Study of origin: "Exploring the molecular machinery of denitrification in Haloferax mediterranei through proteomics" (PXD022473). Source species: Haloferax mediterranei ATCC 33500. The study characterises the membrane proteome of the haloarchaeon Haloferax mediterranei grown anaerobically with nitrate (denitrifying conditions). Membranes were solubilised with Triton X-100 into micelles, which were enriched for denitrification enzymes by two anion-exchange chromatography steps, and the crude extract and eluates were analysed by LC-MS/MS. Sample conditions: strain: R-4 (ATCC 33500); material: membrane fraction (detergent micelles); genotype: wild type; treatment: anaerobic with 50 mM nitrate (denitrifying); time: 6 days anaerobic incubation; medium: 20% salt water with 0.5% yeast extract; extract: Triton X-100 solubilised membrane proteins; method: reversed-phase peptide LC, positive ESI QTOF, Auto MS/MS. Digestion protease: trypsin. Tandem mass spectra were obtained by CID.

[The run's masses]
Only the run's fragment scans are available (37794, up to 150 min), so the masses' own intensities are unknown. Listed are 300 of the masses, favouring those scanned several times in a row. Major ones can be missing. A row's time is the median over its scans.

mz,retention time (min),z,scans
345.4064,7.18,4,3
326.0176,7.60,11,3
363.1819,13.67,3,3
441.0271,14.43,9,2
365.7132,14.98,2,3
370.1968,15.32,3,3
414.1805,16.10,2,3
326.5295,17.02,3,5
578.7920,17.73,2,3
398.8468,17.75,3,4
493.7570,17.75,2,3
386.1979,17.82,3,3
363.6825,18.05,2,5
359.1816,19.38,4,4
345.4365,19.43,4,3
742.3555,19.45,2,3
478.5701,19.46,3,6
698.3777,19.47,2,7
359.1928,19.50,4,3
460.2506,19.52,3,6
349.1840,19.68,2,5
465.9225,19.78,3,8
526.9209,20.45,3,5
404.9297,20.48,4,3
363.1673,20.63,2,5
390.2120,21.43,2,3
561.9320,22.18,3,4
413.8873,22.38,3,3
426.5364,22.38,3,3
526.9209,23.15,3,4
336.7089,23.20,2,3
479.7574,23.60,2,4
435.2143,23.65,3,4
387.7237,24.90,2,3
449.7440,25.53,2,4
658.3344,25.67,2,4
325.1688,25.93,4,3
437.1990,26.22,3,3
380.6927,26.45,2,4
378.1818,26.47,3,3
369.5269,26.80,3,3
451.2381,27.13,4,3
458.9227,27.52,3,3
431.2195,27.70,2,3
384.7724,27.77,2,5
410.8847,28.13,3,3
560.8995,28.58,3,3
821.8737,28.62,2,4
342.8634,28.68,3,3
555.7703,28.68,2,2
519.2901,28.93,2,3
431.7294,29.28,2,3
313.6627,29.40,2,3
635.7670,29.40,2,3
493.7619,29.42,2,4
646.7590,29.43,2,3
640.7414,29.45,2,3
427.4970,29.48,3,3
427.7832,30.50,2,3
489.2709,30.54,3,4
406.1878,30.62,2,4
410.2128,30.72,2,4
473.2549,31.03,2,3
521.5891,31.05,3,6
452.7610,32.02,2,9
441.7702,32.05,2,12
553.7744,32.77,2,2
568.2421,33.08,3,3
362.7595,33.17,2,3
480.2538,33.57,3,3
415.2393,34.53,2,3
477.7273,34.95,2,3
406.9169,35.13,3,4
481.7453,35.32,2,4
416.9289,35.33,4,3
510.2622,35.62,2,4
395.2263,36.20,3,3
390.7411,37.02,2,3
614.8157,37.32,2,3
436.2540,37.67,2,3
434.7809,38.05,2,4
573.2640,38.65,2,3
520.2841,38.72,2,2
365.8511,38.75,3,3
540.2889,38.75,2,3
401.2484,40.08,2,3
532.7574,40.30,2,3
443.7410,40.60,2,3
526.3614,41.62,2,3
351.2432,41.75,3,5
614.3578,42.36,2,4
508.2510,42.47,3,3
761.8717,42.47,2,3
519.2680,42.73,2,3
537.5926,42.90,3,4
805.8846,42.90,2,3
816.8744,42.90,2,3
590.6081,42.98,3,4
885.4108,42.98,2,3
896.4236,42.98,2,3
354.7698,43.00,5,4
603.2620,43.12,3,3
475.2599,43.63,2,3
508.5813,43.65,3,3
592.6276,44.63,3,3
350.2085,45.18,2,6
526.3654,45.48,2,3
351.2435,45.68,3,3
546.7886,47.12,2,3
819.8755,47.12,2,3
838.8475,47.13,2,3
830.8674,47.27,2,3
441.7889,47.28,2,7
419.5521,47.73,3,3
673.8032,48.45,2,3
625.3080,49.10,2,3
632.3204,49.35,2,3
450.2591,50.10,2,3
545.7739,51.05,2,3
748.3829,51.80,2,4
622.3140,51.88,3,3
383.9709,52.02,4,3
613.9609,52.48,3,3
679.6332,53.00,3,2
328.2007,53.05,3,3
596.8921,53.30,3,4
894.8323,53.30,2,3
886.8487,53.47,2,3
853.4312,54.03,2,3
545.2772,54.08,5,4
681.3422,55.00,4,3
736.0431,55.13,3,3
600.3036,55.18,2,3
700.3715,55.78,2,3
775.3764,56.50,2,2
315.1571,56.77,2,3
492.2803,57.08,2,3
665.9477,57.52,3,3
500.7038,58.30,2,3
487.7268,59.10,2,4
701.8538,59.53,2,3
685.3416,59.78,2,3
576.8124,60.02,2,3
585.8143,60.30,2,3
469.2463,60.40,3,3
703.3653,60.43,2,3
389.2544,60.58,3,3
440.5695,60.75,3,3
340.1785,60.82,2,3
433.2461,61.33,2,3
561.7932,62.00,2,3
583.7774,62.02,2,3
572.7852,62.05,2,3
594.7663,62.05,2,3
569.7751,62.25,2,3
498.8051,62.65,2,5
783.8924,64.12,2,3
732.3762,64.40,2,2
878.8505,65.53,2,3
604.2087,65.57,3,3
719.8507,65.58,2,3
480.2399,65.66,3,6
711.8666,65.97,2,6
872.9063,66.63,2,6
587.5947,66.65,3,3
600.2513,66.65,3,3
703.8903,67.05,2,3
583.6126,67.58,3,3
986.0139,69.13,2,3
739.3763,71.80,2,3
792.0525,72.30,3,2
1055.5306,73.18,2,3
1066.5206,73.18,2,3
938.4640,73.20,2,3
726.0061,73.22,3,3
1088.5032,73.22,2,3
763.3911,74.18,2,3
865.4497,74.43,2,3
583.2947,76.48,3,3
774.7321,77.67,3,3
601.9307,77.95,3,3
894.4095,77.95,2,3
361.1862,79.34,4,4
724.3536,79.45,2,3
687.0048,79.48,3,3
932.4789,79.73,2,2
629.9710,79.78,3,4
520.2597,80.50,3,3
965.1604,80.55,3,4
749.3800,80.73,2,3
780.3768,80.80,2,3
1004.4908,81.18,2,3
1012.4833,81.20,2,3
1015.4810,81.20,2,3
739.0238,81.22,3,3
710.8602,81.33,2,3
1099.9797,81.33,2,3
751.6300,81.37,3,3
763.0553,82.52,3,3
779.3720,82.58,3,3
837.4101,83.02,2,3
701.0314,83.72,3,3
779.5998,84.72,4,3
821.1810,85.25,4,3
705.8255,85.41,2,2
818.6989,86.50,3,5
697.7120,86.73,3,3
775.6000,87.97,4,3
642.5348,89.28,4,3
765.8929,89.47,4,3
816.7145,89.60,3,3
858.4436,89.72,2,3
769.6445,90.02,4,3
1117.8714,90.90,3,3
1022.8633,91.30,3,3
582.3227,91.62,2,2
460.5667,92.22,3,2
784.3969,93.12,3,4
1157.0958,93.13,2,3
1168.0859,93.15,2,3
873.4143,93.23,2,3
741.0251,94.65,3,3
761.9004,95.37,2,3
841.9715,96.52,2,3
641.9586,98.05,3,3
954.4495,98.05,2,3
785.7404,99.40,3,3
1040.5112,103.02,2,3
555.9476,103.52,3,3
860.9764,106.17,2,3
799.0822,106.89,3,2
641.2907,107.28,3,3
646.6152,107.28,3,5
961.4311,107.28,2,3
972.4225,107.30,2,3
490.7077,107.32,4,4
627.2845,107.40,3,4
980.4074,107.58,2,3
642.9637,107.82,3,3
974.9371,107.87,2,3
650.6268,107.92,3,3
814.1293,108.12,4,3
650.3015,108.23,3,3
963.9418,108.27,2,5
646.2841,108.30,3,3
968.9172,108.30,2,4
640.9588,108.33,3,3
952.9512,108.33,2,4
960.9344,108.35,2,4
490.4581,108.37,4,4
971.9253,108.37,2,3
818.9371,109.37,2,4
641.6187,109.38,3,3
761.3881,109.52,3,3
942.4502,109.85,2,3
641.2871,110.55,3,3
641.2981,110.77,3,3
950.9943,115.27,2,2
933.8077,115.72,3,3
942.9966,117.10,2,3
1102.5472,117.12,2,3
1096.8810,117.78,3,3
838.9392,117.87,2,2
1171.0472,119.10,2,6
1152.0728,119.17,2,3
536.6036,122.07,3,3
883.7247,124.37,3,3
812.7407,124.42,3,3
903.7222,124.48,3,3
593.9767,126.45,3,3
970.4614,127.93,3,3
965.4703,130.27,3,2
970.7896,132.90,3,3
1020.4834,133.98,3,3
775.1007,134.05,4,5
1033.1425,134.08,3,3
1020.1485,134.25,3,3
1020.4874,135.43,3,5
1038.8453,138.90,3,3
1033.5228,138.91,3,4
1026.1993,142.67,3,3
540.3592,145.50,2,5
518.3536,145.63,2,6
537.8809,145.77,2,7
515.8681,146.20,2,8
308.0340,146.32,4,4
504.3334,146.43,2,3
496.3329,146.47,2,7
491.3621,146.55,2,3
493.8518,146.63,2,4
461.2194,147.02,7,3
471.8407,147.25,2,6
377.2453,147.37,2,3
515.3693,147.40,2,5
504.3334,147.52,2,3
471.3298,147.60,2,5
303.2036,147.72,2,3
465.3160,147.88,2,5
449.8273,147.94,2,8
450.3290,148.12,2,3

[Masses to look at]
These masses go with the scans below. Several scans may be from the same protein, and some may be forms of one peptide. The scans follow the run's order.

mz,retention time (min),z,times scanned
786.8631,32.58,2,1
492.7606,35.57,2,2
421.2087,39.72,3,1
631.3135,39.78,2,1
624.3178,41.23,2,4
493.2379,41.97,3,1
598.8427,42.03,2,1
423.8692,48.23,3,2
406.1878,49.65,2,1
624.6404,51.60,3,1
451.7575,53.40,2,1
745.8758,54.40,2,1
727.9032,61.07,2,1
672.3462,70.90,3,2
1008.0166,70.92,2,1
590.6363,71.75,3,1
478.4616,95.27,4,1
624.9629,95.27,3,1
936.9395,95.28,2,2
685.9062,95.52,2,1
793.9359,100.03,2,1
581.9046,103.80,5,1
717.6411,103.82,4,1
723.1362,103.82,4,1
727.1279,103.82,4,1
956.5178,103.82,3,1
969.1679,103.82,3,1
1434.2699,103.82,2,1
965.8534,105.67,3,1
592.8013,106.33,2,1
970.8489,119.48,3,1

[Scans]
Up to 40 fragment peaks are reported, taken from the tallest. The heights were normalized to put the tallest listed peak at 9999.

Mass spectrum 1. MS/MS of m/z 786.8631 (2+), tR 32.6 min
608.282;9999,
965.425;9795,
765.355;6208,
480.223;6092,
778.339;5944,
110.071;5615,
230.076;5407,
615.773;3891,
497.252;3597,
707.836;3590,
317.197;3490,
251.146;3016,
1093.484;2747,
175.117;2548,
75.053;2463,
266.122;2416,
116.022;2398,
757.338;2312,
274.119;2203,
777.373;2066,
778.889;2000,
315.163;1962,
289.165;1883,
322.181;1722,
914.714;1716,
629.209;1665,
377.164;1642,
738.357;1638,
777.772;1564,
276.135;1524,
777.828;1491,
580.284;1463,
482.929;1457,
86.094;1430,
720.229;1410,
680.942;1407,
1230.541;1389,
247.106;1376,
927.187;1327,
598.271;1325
Interpreted peaks: no assignments
Peptide call: unknown

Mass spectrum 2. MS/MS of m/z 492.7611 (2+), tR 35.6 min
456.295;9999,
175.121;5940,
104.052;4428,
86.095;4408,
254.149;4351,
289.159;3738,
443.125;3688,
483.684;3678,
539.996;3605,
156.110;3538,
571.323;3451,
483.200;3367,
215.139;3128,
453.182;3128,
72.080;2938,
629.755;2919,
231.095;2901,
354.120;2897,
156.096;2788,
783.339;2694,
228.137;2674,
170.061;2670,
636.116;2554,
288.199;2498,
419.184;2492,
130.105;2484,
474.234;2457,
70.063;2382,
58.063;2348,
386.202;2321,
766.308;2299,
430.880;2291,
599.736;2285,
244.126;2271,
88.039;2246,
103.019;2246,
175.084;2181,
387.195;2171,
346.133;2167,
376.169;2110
Interpreted peaks:
mz,ion
175.121,y1+
288.199,y2+
456.295,y4+
571.323,y5+
70.063,Imm-P
86.095,Imm-L/I
88.039,Imm-D
Peptide call: ADNLDPALR (secure)
From: AAA-type ATPase (Transitional ATPase-like protein) (C439_03463, M0J7M5)

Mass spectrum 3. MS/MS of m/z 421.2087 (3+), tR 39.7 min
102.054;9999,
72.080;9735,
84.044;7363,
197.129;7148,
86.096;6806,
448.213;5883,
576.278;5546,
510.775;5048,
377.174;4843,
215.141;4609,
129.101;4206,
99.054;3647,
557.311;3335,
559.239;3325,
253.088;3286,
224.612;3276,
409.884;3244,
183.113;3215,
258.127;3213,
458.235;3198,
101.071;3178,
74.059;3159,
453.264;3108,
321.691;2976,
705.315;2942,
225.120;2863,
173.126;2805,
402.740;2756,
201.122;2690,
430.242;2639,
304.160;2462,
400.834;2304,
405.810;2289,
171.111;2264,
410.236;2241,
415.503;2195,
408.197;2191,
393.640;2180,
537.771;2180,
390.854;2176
Interpreted peaks:
mz,ion
377.174,y3+
448.213,y4+
224.612,y4++
576.278,y5+
705.315,y6+
201.122,b2+
458.235,b4+
557.311,b5+
559.239,y5-NH3+
183.113,b2-H2O+
173.126,a2+
430.242,a4+
72.080,Imm-V
74.059,Imm-T
84.044,Imm-E-H2O
101.071,Imm-Q
102.054,Imm-E
Peptide call: VTAWVEQASDR (secure)
From: Poly(3-hydroxyalkanoate) polymerase subunit PhaC (phaC, I3R9Z4)

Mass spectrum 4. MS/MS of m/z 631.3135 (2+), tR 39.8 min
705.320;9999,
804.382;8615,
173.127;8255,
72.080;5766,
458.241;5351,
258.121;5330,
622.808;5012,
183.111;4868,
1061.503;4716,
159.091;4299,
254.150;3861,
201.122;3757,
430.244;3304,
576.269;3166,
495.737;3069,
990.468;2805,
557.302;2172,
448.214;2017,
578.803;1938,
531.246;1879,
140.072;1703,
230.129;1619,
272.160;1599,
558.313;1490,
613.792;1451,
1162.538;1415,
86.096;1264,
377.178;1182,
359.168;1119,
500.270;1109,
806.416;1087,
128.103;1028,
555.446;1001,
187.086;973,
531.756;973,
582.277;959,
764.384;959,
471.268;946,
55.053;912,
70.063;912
The same neutral mass as scan 3, at another charge and at about the same time. Recurring here: scan 3's b2+, b4+, b5+, y3+, y4+, y5+ and y6+.
Interpreted peaks:
mz,ion
377.178,y3+
448.214,y4+
576.269,y5+
705.320,y6+
804.382,y7+
990.468,y8+
495.737,y8++
1061.503,y9+
531.246,y9++
1162.538,y10+
201.122,b2+
272.160,b3+
458.241,b4+
557.302,b5+
359.168,y3-H2O+
183.111,b2-H2O+
254.150,b3-H2O+
173.127,a2+
430.244,a4+
622.808,parent-NH3++
230.129,int(AW-CO)
258.121,int(AW)
72.080,Imm-V
159.091,Imm-W
Peptide call: VTAWVEQASDR (secure)
From: Poly(3-hydroxyalkanoate) polymerase subunit PhaC (phaC, I3R9Z4)

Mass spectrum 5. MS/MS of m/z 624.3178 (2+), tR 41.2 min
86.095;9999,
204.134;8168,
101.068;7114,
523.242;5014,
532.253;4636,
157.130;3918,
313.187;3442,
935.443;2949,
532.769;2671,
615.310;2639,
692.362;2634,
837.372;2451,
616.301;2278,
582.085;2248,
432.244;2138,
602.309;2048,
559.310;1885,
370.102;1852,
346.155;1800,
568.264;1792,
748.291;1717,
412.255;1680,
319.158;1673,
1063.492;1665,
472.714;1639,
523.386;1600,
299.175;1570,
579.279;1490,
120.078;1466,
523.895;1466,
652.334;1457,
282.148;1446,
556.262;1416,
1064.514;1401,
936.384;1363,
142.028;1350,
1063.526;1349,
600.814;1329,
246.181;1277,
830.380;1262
Interpreted peaks:
mz,ion
204.134,y2+
319.158,y3+
432.244,y4+
579.279,y5+
692.362,y6+
935.443,y8+
1063.492,y9+
532.253,y9++
313.187,b3+
556.262,b5+
523.242,y9-H2O++
652.334,b6-NH3+
157.130,a2+
615.310,parent-H2O++
86.095,Imm-L/I
Peptide call: LAQNELM(+15.99)LDGK (secure)
From: Poly(3-hydroxyalkanoate) polymerase subunit PhaC (phaC, I3R9Z4)

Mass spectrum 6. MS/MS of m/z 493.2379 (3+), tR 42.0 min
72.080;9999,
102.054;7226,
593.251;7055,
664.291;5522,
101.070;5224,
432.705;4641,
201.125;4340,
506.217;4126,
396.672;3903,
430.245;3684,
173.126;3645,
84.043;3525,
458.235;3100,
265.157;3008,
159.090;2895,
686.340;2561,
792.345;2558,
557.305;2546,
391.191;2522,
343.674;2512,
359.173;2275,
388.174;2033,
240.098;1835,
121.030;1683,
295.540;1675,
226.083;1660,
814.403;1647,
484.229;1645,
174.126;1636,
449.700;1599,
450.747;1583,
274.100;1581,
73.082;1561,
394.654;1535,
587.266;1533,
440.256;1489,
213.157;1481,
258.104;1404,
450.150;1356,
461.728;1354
Relative to scan 4, the neutral mass is about 216.08 Da heavier. The peaks in common include scan 4's b2+, b4+ and b5+. Shifted by that mass: that scan's y3+ to 593.251 (y5+ here), y4+ to 664.291 (y6+ here), y5+ to 792.345 (y7+ here).
Interpreted peaks:
mz,ion
391.191,y3+
506.217,y4+
593.251,y5+
664.291,y6+
792.345,y7+
396.672,y7++
201.125,b2+
458.235,b4+
557.305,b5+
686.340,b6+
814.403,b7+
173.126,a2+
430.245,a4+
240.098,int(EQ-H2O)
258.104,int(EQ)
274.100,int(ASD)
72.080,Imm-V
84.043,Imm-E-H2O
101.070,Imm-Q
102.054,Imm-E
159.090,Imm-W
73.082,Imm-V 13C
Peptide call: VTAWVEQASDRTD (secure)
From: Poly(3-hydroxyalkanoate) polymerase subunit PhaC (phaC, I3R9Z4)

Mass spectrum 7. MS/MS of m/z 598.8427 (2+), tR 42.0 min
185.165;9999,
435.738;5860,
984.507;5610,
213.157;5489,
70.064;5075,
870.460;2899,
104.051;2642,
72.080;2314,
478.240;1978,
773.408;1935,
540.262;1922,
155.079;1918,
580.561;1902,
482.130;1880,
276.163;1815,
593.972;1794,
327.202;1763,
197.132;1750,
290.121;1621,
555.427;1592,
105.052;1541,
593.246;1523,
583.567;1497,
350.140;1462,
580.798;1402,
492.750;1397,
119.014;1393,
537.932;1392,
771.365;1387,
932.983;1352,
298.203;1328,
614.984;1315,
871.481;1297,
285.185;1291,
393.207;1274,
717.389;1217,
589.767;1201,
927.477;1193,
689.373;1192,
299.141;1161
Interpreted peaks:
mz,ion
276.163,y2+
773.408,y7+
870.460,y8+
435.738,y8++
927.477,y9+
984.507,y10+
492.750,y10++
213.157,b2+
327.202,b4+
185.165,a2+
155.079,int(GP)
70.064,Imm-P
72.080,Imm-V
Peptide call: VIGGPPSAIETR (probable)
From: Archaeal Rqc2 homolog aRqcH (rqcH, I3R8I7)

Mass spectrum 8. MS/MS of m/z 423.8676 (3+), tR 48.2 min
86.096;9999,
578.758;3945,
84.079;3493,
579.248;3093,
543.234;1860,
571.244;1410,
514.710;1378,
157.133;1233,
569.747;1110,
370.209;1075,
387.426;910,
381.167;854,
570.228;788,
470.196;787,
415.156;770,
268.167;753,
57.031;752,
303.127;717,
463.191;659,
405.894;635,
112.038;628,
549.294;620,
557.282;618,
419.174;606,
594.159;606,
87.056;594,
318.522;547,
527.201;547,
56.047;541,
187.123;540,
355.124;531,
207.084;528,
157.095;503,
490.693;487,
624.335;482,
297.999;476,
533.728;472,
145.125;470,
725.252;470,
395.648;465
Interpreted peaks: no assignments
Peptide call: no reliable match

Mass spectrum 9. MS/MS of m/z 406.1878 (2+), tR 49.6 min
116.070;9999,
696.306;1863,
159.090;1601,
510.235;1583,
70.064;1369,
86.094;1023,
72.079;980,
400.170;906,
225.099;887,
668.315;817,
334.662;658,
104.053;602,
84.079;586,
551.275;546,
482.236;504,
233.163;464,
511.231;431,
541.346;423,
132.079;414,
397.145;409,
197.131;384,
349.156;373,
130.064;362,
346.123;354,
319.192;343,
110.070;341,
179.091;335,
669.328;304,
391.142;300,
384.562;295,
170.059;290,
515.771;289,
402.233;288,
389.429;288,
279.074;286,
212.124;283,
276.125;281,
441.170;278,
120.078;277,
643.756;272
Interpreted peaks:
mz,ion
116.070,y1+
225.099,b2+
397.145,b4+
510.235,b5+
696.306,b6+
482.236,a5+
668.315,a6+
70.064,Imm-P
86.094,Imm-L/I
110.070,Imm-H
159.090,Imm-W
Peptide call: SHGDLWP (probable)
From: Poly(3-hydroxyalkanoate) polymerase subunit PhaC (phaC, I3R9Z4)

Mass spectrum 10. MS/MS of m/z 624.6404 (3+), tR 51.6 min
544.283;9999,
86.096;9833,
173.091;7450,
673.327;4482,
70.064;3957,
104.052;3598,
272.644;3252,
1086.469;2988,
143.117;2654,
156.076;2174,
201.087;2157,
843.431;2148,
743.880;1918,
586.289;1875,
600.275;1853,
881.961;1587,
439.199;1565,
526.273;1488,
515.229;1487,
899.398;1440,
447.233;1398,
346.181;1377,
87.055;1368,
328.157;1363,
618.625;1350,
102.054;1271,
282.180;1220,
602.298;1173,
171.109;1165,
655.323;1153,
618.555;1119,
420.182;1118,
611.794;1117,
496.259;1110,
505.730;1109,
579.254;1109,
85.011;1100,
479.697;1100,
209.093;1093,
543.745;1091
Interpreted peaks:
mz,ion
346.181,y3+
447.233,y4+
544.283,y5+
272.644,y5++
673.327,y6+
843.431,y8+
173.091,b2+
515.229,b10++
1086.469,b11+
543.745,b11++
600.275,b12++
526.273,y5-H2O+
655.323,y6-H2O+
328.157,y6-H2O++
579.254,b6-H2O+
618.625,parent-H2O+++
70.064,Imm-P
86.096,Imm-L/I
87.055,Imm-N
102.054,Imm-E
104.052,Imm-M
Peptide call: ATGTHEGPFMGIEPTGNR (probable)
From: Ester cyclase (C439_02147, M0J7W8)

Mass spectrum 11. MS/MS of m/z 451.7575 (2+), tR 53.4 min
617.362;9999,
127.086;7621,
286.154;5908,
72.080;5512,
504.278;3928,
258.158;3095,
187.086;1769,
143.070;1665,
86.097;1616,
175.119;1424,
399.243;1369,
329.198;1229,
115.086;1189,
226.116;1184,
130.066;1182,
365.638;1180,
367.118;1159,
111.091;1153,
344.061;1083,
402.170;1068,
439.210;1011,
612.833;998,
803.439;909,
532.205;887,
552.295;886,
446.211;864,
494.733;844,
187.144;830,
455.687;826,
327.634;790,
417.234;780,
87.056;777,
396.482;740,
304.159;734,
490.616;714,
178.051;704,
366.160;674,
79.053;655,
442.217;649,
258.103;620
Interpreted peaks:
mz,ion
175.119,y1+
304.159,y2+
504.278,y4+
617.362,y5+
803.439,y6+
286.154,b2+
399.243,b3+
258.158,a2+
72.080,Imm-V
86.097,Imm-L/I
Peptide call: VWLTVER (secure)
From: GCN5 family acetyltransferase (HFX_1886, I3R5S3)

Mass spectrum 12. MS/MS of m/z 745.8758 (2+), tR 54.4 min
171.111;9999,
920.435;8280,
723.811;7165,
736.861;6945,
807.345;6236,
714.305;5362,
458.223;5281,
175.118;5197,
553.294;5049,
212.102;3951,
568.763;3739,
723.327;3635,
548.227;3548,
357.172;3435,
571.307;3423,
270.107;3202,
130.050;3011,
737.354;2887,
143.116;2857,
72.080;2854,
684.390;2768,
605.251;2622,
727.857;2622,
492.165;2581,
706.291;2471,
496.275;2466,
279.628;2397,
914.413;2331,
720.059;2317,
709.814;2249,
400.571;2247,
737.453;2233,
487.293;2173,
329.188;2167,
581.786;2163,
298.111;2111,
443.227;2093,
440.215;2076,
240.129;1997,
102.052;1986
Interpreted peaks:
mz,ion
175.118,y1+
548.227,y4+
605.251,y5+
706.291,y6+
807.345,y7+
920.435,y8+
171.111,b2+
357.172,b4+
458.223,b5+
571.307,b6+
684.390,b7+
440.215,b5-H2O+
553.294,b6-H2O+
143.116,a2+
736.861,parent-H2O++
737.354,parent-NH3++
Peptide call: GIEGTLLTTGDEER (secure)
From: Uncharacterized protein (HFX_1484, I3R4N2)

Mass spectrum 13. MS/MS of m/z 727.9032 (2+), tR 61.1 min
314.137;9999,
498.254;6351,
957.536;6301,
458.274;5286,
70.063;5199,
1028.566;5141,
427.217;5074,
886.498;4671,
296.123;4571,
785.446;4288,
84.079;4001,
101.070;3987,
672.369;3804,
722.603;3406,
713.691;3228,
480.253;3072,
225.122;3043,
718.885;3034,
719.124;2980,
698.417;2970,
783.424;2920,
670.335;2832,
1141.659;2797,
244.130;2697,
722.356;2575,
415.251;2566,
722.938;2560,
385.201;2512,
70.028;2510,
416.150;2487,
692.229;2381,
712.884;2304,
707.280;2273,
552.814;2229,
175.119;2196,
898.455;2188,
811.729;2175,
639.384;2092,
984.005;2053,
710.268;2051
Interpreted peaks:
mz,ion
175.119,y1+
458.274,y4+
672.369,y6+
785.446,y7+
886.498,y8+
957.536,y9+
1028.566,y10+
1141.659,y11+
314.137,b3+
427.217,b4+
498.254,b5+
670.335,b7+
783.424,b8+
898.455,b9+
296.123,b3-H2O+
480.253,b5-H2O+
718.885,parent-H2O++
244.130,int(AAT)
70.063,Imm-P
Peptide call: PSEIAATIDVPVSR (secure)
From: Poly(3-hydroxyalkanoate) polymerase subunit PhaC (phaC, I3R9Z4)

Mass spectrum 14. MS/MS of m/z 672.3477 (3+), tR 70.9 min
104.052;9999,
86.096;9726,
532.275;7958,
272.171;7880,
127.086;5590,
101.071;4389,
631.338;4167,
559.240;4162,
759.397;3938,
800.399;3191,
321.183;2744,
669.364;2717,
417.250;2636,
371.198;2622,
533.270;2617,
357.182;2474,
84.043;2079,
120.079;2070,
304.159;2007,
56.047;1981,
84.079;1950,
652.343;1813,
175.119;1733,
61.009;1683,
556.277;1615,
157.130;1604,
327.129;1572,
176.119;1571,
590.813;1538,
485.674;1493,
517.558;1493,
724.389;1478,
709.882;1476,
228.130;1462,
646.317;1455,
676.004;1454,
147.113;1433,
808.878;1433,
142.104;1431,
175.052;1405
Interpreted peaks:
mz,ion
175.119,y1+
304.159,y2+
417.250,y3+
532.275,y4+
631.338,y5+
759.397,y6+
556.277,b5+
669.364,b6+
800.399,b7+
371.198,y6-H2O++
652.343,b6-NH3+
86.096,Imm-L/I
101.071,Imm-Q
104.052,Imm-M
Peptide call: LAQNELMLDGK(+43.01)QVDLER (probable)
From: Poly(3-hydroxyalkanoate) polymerase subunit PhaC (phaC, I3R9Z4)

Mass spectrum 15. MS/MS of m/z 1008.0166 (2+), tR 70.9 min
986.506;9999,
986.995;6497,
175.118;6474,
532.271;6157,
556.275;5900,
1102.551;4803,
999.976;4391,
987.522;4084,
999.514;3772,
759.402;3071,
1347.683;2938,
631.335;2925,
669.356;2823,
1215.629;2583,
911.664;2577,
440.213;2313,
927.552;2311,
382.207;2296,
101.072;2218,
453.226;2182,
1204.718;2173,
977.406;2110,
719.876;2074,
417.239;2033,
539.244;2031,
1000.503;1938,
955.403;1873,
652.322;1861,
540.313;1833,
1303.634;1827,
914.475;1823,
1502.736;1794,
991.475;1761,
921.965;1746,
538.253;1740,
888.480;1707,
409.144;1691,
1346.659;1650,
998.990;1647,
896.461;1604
The same neutral mass as scan 14, in a different charge state and at about the same time. The peaks in common include that scan's b5+, b6+, y1+, y3+, y4+, y5+ and y6+.
Interpreted peaks:
mz,ion
175.118,y1+
417.239,y3+
532.271,y4+
631.335,y5+
759.402,y6+
987.522,y8+
1102.551,y9+
1215.629,y10+
1346.659,y11+
556.275,b5+
669.356,b6+
538.253,b5-H2O+
539.244,b5-NH3+
652.322,b6-NH3+
896.461,b8-NH3+
998.990,parent-H2O++
999.514,parent-NH3++
101.072,Imm-Q
Peptide call: LAQNELMLDGK(+43.01)QVDLER (probable)
From: Poly(3-hydroxyalkanoate) polymerase subunit PhaC (phaC, I3R9Z4)

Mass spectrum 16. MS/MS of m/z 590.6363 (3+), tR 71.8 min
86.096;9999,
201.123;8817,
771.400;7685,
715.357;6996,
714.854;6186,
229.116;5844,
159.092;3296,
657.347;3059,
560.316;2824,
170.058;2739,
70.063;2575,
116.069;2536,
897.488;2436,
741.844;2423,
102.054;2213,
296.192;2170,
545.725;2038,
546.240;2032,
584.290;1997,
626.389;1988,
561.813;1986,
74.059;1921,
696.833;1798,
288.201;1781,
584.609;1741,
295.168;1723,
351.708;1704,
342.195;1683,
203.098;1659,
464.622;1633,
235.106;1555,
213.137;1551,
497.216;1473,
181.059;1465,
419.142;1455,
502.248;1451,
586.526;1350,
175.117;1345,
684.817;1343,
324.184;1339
Interpreted peaks:
mz,ion
175.117,y1+
560.316,y5+
897.488,y8+
657.347,y12++
714.854,y13++
771.400,y14++
229.116,b2+
201.123,a2+
419.142,int(DSSE)
74.059,Imm-T
86.096,Imm-L/I
102.054,Imm-E
715.357,y13++ 13C
Peptide call: DLLDSSELSIHNAVTR (probable)
From: ABC transport system regulatory protein (phoU, I3R758)

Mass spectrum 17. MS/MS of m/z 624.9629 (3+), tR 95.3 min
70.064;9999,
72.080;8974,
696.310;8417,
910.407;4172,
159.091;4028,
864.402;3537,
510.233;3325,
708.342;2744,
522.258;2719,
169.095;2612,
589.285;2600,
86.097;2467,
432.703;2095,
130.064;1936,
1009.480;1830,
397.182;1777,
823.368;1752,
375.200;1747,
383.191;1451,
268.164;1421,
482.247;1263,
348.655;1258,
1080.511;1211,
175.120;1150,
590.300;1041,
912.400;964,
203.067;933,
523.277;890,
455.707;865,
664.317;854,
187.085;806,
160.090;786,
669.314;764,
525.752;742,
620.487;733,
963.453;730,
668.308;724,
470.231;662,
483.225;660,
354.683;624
Interpreted peaks:
mz,ion
175.120,y1+
375.200,y3+
522.258,y4+
708.342,y5+
354.683,y5++
823.368,y6+
910.407,y7+
455.707,y7++
1009.480,y8+
1080.511,y9+
589.285,y10++
510.233,b5+
696.310,b6+
348.655,b6++
397.182,b7++
864.402,b8+
432.703,b8++
963.453,b9+
482.247,b9++
525.752,b10++
169.095,int(PA)
203.067,int(SD)
268.164,int(PAV)
70.064,Imm-P
72.080,Imm-V
86.097,Imm-L/I
159.091,Imm-W
Peptide call: SHGDLWPAVSDWFAER (secure)
From: Poly(3-hydroxyalkanoate) polymerase subunit PhaC (phaC, I3R9Z4)

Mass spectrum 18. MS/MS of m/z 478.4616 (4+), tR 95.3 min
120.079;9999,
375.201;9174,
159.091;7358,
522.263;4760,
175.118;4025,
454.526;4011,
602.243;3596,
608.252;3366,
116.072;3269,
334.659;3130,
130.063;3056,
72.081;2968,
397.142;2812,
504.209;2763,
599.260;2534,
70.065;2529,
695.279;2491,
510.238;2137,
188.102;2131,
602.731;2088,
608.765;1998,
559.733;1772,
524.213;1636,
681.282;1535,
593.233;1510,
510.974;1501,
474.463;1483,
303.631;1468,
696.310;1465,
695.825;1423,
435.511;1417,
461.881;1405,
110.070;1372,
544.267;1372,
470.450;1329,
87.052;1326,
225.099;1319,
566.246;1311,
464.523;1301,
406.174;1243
Against scan 17, this peptide measures about 37.95 Da heavier. Recurring here: scan 17's b5+, b6+, y1+, y3+ and y4+. Moved by the same mass, divided by the ion's charge: that scan's y10++ to 608.252.
Interpreted peaks:
mz,ion
175.118,y1+
375.201,y3+
188.102,y3++
522.263,y4+
524.213,y8++
559.733,y9++
608.252,y10++
225.099,b2+
397.142,b4+
510.238,b5+
696.310,b6+
602.243,b11++
695.279,b12++
599.260,y10-H2O++
593.233,b11-H2O++
70.065,Imm-P
72.081,Imm-V
110.070,Imm-H
120.079,Imm-F
159.091,Imm-W
Peptide call: SHGDLWPAVSDWFAER plus a potassium ion in place of a proton (+37.956 Da), site not determined (probable)
From: Poly(3-hydroxyalkanoate) polymerase subunit PhaC (phaC, I3R9Z4)

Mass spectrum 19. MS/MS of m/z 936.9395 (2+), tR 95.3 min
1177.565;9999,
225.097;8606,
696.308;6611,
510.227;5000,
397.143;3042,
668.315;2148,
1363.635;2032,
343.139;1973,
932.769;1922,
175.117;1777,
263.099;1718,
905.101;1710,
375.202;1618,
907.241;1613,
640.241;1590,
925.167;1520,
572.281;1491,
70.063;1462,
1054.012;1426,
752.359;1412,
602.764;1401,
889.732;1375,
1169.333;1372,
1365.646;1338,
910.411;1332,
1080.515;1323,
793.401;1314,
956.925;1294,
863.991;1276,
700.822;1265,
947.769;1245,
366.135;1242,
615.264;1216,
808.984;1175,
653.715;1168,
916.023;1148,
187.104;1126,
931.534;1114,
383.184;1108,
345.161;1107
Same neutral mass as scan 17, at another charge and at about the same time. The peaks in common include that scan's b5+, b6+, y1+, y3+, y7+ and y9+.
Interpreted peaks:
mz,ion
175.117,y1+
375.202,y3+
910.411,y7+
1080.515,y9+
1177.565,y10+
1363.635,y11+
225.097,b2+
397.143,b4+
510.227,b5+
696.308,b6+
668.315,a6+
70.063,Imm-P
Peptide call: SHGDLWPAVSDWFAER (secure)
From: Poly(3-hydroxyalkanoate) polymerase subunit PhaC (phaC, I3R9Z4)

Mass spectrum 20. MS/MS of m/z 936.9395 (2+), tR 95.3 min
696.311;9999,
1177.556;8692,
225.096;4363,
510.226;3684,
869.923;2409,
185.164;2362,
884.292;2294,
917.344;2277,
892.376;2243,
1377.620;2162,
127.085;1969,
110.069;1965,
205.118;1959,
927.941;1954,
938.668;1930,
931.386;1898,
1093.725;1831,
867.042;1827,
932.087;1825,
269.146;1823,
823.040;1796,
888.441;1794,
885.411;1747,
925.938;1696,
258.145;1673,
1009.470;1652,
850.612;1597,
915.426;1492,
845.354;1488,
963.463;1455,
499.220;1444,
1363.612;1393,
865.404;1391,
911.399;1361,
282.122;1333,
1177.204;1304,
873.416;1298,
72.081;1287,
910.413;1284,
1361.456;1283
Same precursor as scan 19 and at about the same time. Shared peaks include scan 19's b2+, b5+, b6+, y7+ and y10+.
Interpreted peaks:
mz,ion
910.413,y7+
1009.470,y8+
1177.556,y10+
225.096,b2+
282.122,b3+
510.226,b5+
696.311,b6+
963.463,b9+
927.941,parent-H2O++
258.145,int(AVS)
72.081,Imm-V
110.069,Imm-H
Peptide call: SHGDLWPAVSDWFAER (probable)
From: Poly(3-hydroxyalkanoate) polymerase subunit PhaC (phaC, I3R9Z4)

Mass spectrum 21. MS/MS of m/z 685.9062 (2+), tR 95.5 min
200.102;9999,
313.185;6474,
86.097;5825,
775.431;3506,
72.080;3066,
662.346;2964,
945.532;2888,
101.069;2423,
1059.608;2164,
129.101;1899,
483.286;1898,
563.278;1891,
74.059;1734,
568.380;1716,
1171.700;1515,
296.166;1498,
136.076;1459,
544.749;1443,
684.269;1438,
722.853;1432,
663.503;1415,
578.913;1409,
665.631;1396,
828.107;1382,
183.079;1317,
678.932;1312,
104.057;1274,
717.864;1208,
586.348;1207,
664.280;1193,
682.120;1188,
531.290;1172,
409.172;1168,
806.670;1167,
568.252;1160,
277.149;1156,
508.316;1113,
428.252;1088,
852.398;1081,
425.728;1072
Interpreted peaks:
mz,ion
563.278,y5+
662.346,y6+
775.431,y7+
945.532,y9+
1171.700,y11+
586.348,y11++
200.102,b2+
313.185,b3+
483.286,b5+
183.079,b2-NH3+
72.080,Imm-V
86.097,Imm-L/I
101.069,Imm-Q
Peptide call: AQLLGLIVDSVSR (secure)
From: ABC transport system regulatory protein (phoU, I3R758)

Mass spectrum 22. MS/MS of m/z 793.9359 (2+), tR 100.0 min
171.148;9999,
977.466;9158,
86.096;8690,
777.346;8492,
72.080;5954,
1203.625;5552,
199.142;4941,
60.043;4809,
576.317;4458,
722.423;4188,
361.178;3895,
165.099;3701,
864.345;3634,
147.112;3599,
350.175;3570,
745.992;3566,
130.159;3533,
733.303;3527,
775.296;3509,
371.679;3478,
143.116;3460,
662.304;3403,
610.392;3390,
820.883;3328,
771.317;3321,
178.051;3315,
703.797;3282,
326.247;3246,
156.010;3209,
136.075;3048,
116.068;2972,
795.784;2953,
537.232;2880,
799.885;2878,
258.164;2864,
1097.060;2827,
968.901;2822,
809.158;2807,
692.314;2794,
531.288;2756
Interpreted peaks:
mz,ion
361.178,y3+
777.346,y7+
977.466,y9+
1203.625,y11+
199.142,b2+
171.148,a2+
60.043,Imm-S
72.080,Imm-V
86.096,Imm-L/I
Peptide call: VVGQLLSLMDGLDAR (probable)
From: AAA-type ATPase (Transitional ATPase-like protein) (C439_03463, M0J7M5)

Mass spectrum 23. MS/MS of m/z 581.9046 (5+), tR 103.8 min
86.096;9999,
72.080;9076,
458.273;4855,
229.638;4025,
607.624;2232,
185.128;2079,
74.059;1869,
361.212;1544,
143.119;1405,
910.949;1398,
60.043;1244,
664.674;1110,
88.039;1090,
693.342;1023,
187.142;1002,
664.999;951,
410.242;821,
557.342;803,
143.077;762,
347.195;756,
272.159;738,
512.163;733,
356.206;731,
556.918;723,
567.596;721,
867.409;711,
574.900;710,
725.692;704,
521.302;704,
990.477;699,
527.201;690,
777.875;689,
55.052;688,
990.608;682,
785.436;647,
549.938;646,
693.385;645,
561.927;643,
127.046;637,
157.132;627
Interpreted peaks:
mz,ion
458.273,y4+
229.638,y4++
557.342,y5+
910.949,y18++
185.128,b2+
272.159,b3+
410.242,b5-H2O+
157.132,a2+
72.080,Imm-V
74.059,Imm-T
86.096,Imm-L/I
88.039,Imm-D
Peptide call: LASVGITSVSGLAAADPSEIAATIDVPVSR and a calcium ion in place of two protons (+37.947 Da), position not fixed by the fragments (uncertain)
From: Poly(3-hydroxyalkanoate) polymerase subunit PhaC (phaC, I3R9Z4), if the peptide is right

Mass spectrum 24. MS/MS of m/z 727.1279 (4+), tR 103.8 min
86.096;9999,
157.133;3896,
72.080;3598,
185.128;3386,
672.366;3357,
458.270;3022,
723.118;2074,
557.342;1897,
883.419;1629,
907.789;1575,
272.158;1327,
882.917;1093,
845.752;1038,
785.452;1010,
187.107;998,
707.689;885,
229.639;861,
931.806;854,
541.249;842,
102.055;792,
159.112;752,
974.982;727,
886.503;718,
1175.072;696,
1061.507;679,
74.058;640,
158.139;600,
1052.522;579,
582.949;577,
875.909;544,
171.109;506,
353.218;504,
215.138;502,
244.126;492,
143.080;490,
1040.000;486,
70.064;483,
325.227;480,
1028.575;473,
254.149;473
Interpreted peaks:
mz,ion
458.270,y4+
229.639,y4++
557.342,y5+
672.366,y6+
785.452,y7+
886.503,y8+
1028.575,y10+
185.128,b2+
272.158,b3+
254.149,b3-H2O+
353.218,b4-H2O+
157.133,a2+
143.080,int(AA)
159.112,int(SV-CO)
187.107,int(SV)
215.138,int(IT)
70.064,Imm-P
72.080,Imm-V
86.096,Imm-L/I
102.055,Imm-E
Peptide call: LASVGITSVSGLAAADPSEIAATIDVPVSR with a calcium ion in place of two protons (+37.947 Da) (unlocalised) (uncertain)
From: Poly(3-hydroxyalkanoate) polymerase subunit PhaC (phaC, I3R9Z4), if the peptide is right

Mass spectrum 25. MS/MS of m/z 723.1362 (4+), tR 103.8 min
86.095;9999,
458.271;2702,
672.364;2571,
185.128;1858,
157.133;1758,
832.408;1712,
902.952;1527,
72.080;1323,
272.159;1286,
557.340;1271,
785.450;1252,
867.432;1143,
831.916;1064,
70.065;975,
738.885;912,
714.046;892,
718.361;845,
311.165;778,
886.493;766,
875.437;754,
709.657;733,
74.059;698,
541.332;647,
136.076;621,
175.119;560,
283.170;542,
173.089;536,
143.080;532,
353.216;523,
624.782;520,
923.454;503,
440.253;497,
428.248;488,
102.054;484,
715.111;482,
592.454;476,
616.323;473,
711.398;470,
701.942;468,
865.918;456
Interpreted peaks:
mz,ion
175.119,y1+
458.271,y4+
557.340,y5+
672.364,y6+
785.450,y7+
886.493,y8+
831.916,y16++
867.432,y17++
902.952,y18++
185.128,b2+
272.159,b3+
428.248,b5+
541.332,b6+
440.253,y4-H2O+
353.216,b4-H2O+
711.398,b8-H2O+
157.133,a2+
143.080,int(AA)
70.065,Imm-P
72.080,Imm-V
74.059,Imm-T
86.095,Imm-L/I
102.054,Imm-E
Peptide call: LASVGITSVSGLAAADPSEIAATIDVPVSR and a sodium ion in place of a proton (+21.982 Da), position not fixed by the fragments (uncertain)
From: Poly(3-hydroxyalkanoate) polymerase subunit PhaC (phaC, I3R9Z4), if the peptide is right

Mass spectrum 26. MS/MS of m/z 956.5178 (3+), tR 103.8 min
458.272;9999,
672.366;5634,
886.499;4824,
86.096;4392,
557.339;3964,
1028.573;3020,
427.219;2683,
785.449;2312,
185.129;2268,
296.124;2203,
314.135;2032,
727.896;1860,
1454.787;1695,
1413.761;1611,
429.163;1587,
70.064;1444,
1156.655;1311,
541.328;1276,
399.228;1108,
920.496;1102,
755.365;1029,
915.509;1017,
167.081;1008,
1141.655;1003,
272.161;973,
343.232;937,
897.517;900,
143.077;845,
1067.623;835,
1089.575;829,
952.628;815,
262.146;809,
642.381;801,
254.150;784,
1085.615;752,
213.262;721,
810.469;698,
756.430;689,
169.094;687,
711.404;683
Relative to scan 13, this peptide measures about 1412.74 Da heavier. Shared peaks include scan 13's y4+, y6+, y7+, y8+, y10+ and y11+.
Interpreted peaks:
mz,ion
262.146,y2+
458.272,y4+
557.339,y5+
672.366,y6+
785.449,y7+
886.499,y8+
1028.573,y10+
1141.655,y11+
1454.787,y14+
727.896,y14++
185.129,b2+
272.161,b3+
541.328,b6+
642.381,b7+
915.509,b10+
1085.615,b12+
1156.655,b13+
1413.761,b16+
254.150,b3-H2O+
711.404,b8-H2O+
810.469,b9-H2O+
296.124,int(PSE-H2O)
314.135,int(PSE)
427.219,int(PSEI)
429.163,int(DPSE)
70.064,Imm-P
86.096,Imm-L/I
Peptide call: LASVGITSVSGLAAADPSEIAATIDVPVSR (secure)
From: Poly(3-hydroxyalkanoate) polymerase subunit PhaC (phaC, I3R9Z4)

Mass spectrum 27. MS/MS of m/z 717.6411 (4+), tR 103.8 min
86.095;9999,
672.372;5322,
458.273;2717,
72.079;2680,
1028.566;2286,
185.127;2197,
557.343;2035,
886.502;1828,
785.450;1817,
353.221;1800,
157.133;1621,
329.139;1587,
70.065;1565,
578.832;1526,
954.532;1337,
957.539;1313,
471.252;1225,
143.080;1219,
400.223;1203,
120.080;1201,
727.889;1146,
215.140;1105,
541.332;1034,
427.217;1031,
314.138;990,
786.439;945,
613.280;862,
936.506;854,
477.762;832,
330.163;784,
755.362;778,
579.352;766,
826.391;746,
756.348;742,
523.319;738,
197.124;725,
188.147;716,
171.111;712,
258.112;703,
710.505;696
Same neutral mass as scan 26, in a different charge state and at about the same time. The peaks in common include that scan's b6+, y4+, y5+, y6+, y7+, y8+, y10+ and y14++.
Interpreted peaks:
mz,ion
458.273,y4+
557.343,y5+
672.372,y6+
785.450,y7+
886.502,y8+
957.539,y9+
1028.566,y10+
727.889,y14++
185.127,b2+
541.332,b6+
353.221,b4-H2O+
523.319,b6-H2O+
954.532,b11-H2O+
157.133,a2+
143.080,int(AA)
215.140,int(IT)
427.217,int(PSEI)
70.065,Imm-P
72.079,Imm-V
86.095,Imm-L/I
Peptide call: LASVGITSVSGLAAADPSEIAATIDVPVSR (probable)
From: Poly(3-hydroxyalkanoate) polymerase subunit PhaC (phaC, I3R9Z4)

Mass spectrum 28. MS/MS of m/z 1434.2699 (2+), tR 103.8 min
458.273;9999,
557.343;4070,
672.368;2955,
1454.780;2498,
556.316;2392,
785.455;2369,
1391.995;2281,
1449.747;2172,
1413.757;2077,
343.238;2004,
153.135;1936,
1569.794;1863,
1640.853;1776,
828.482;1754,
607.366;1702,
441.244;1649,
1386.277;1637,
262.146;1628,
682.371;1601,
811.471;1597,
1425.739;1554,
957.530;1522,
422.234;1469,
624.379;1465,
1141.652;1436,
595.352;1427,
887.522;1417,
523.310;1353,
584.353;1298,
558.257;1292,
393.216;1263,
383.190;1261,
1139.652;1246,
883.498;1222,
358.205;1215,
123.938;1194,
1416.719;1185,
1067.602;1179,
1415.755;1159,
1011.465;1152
Same neutral mass as scan 26, in a different charge state and at about the same time. Recurring here: that scan's b16+, y4+, y5+, y6+, y7+, y11+ and y14+.
Interpreted peaks:
mz,ion
458.273,y4+
557.343,y5+
672.368,y6+
785.455,y7+
957.530,y9+
1141.652,y11+
1454.780,y14+
1569.794,y15+
1640.853,y16+
828.482,b9+
1413.757,b16+
441.244,y4-NH3+
624.379,b7-H2O+
1067.602,b12-H2O+
1425.739,parent-NH3++
Peptide call: LASVGITSVSGLAAADPSEIAATIDVPVSR (probable)
From: Poly(3-hydroxyalkanoate) polymerase subunit PhaC (phaC, I3R9Z4)

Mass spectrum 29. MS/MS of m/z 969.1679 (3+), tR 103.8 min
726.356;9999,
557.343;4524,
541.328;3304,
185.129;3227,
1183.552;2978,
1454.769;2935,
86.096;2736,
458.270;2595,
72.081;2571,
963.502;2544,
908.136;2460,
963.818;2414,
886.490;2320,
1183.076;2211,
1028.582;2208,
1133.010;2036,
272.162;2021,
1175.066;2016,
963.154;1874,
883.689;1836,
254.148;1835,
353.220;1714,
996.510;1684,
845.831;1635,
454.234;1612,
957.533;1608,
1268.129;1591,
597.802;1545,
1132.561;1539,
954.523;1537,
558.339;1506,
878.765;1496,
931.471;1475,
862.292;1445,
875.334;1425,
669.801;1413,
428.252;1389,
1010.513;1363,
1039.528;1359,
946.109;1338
Interpreted peaks:
mz,ion
458.270,y4+
557.343,y5+
886.490,y8+
957.533,y9+
1028.582,y10+
1454.769,y14+
1039.528,y21++
1132.561,y23++
1183.076,y24++
1268.129,y26++
931.471,y29+++
185.129,b2+
272.162,b3+
428.252,b5+
541.328,b6+
254.148,b3-H2O+
353.220,b4-H2O+
954.523,b11-H2O+
963.154,parent-H2O+++
963.502,parent-NH3+++
72.081,Imm-V
86.096,Imm-L/I
Peptide call: LASVGITSVSGLAAADPSEIAATIDVPVSR with a calcium ion in place of two protons (+37.947 Da); the site is not settled (uncertain)
From: Poly(3-hydroxyalkanoate) polymerase subunit PhaC (phaC, I3R9Z4), if the peptide is right

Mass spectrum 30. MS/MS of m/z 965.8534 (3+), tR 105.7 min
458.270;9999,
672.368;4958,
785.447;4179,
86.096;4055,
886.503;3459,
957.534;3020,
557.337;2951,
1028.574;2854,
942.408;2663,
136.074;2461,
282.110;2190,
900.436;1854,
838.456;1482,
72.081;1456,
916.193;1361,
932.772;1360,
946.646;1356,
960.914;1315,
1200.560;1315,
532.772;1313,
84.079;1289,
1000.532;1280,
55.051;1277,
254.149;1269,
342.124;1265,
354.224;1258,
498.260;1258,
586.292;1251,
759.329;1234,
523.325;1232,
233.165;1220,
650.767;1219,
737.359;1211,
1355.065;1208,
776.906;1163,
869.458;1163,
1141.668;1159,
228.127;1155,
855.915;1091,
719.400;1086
Interpreted peaks:
mz,ion
458.270,y4+
557.337,y5+
672.368,y6+
785.447,y7+
886.503,y8+
957.534,y9+
1028.574,y10+
1141.668,y11+
1000.532,b11+
869.458,y8-NH3+
776.906,y15-NH3++
254.149,b3-H2O+
523.325,b6-H2O+
838.456,b9-H2O+
72.081,Imm-V
86.096,Imm-L/I
Peptide call: LASVGITS(+27.99)VSGLAAADPSEIAATIDVPVSR (outside chance) or LASVGITSVS(+27.99)GLAAADPSEIAATIDVPVSR (outside chance) or LASVGIT(+27.99)SVSGLAAADPSEIAATIDVPVSR (outside chance)
Same sequence; the site is what is uncertain.
From: Poly(3-hydroxyalkanoate) polymerase subunit PhaC (phaC, I3R9Z4), if the peptide is right

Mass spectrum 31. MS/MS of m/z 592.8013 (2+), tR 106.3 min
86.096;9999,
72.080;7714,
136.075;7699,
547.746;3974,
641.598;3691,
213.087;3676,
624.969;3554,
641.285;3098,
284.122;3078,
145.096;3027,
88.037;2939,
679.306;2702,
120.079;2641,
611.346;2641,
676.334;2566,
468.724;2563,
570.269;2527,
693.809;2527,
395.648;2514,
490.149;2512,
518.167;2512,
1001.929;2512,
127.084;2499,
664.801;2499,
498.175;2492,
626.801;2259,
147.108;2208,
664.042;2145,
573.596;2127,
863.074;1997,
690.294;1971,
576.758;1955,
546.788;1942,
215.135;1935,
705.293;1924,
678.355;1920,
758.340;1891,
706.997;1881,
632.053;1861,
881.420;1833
Interpreted peaks: no assignments
Peptide call: none found

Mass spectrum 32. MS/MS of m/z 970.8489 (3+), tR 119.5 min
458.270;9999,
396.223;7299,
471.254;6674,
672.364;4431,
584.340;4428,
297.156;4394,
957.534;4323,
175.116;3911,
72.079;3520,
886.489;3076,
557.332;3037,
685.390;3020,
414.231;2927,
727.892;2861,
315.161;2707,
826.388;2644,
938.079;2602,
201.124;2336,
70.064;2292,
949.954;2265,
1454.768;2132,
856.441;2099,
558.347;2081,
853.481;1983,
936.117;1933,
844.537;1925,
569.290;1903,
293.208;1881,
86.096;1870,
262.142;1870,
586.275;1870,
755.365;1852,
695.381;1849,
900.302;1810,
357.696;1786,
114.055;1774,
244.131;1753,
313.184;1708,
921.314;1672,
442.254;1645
Interpreted peaks:
mz,ion
175.116,y1+
458.270,y4+
557.332,y5+
672.364,y6+
886.489,y8+
957.534,y9+
1454.768,y14+
727.892,y14++
856.441,y17++
315.161,b3+
414.231,b4+
471.254,b5+
584.340,b6+
685.390,b7+
297.156,b3-H2O+
396.223,b4-H2O+
853.481,b9-H2O+
313.184,int(GLAA)
569.290,int(PSEIAA)
70.064,Imm-P
72.079,Imm-V
86.096,Imm-L/I
Peptide call: (+43.01)-LASVGITSVSGLAAADPSEIAATIDVPVSR (uncertain)
From: Poly(3-hydroxyalkanoate) polymerase subunit PhaC (phaC, I3R9Z4), if the peptide is right

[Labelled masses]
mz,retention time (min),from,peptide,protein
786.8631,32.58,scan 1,unknown,-
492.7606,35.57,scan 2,ADNLDPALR,AAA-type ATPase (Transitional ATPase-like protein) (M0J7M5)
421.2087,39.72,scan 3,VTAWVEQASDR,phaC
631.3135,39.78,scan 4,VTAWVEQASDR,phaC
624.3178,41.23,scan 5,LAQNELM(+15.99)LDGK,phaC
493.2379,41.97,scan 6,VTAWVEQASDRTD,phaC
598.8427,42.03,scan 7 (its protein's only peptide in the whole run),VIGGPPSAIETR,rqcH (rests on one peptide)
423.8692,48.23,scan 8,unknown,-
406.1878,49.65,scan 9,SHGDLWP,phaC
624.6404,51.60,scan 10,ATGTHEGPFMGIEPTGNR,Ester cyclase (M0J7W8)
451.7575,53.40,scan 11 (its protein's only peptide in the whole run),VWLTVER,GCN5 family acetyltransferase (I3R5S3) (rests on one peptide)
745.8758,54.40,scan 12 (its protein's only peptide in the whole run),GIEGTLLTTGDEER,Uncharacterized protein (I3R4N2) (rests on one peptide)
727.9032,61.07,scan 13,PSEIAATIDVPVSR,phaC
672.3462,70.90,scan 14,LAQNELMLDGK(+43.01)QVDLER,phaC
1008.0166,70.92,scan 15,LAQNELMLDGK(+43.01)QVDLER,phaC
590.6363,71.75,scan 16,DLLDSSELSIHNAVTR,phoU
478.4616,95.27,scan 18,SHGDLWPAVSDWFAER + a potassium ion in place of a proton (+37.956 Da) (site open),phaC
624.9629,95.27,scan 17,SHGDLWPAVSDWFAER,phaC
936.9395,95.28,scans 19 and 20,SHGDLWPAVSDWFAER,phaC
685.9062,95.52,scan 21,AQLLGLIVDSVSR,phoU
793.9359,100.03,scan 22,VVGQLLSLMDGLDAR,AAA-type ATPase (Transitional ATPase-like protein) (M0J7M5)
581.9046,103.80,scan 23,LASVGITSVSGLAAADPSEIAATIDVPVSR with a calcium ion in place of two protons (+37.947 Da) (unlocalised) (only a guess),"phaC, if the peptide is right"
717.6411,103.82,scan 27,LASVGITSVSGLAAADPSEIAATIDVPVSR,phaC
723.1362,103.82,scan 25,"LASVGITSVSGLAAADPSEIAATIDVPVSR plus a sodium ion in place of a proton (+21.982 Da), site not determined (only a guess)","phaC, if the peptide is right"
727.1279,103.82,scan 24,LASVGITSVSGLAAADPSEIAATIDVPVSR with a calcium ion in place of two protons (+37.947 Da); the site is not settled (only a guess),"phaC, if the peptide is right"
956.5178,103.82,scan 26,LASVGITSVSGLAAADPSEIAATIDVPVSR,phaC
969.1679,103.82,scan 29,"LASVGITSVSGLAAADPSEIAATIDVPVSR, carrying a calcium ion in place of two protons (+37.947 Da) at an undetermined site (only a guess)","phaC, if the peptide is right"
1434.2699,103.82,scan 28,LASVGITSVSGLAAADPSEIAATIDVPVSR,phaC
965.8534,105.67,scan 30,LASVGITS(+27.99)VSGLAAADPSEIAATIDVPVSR (only a guess),"phaC, if the peptide is right"
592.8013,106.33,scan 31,unknown,-
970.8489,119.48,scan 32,(+43.01)-LASVGITSVSGLAAADPSEIAATIDVPVSR (only a guess),"phaC, if the peptide is right"

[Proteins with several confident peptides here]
- Scans 2 and 22: 2 peptides of AAA-type ATPase (Transitional ATPase-like protein) (C439_03463, M0J7M5). These scans cover residues 332-346 and 358-366 of its 737 residues.
- Scans 3, 4, 5, 6, 9, 13, 14, 15, 17, 18, 19, 20, 26, 27 and 28: 8 peptides of Poly(3-hydroxyalkanoate) polymerase subunit PhaC (phaC, I3R9Z4). These scans cover residues 276-292, 343-358 and 450-492 of its 492 residues. Scans 23, 24, 25, 29, 30 and 32 may belong here too.
- Scans 16 and 21: 2 peptides of ABC transport system regulatory protein (phoU, I3R758). These scans cover residues 123-138 and 301-313 of its 333 residues.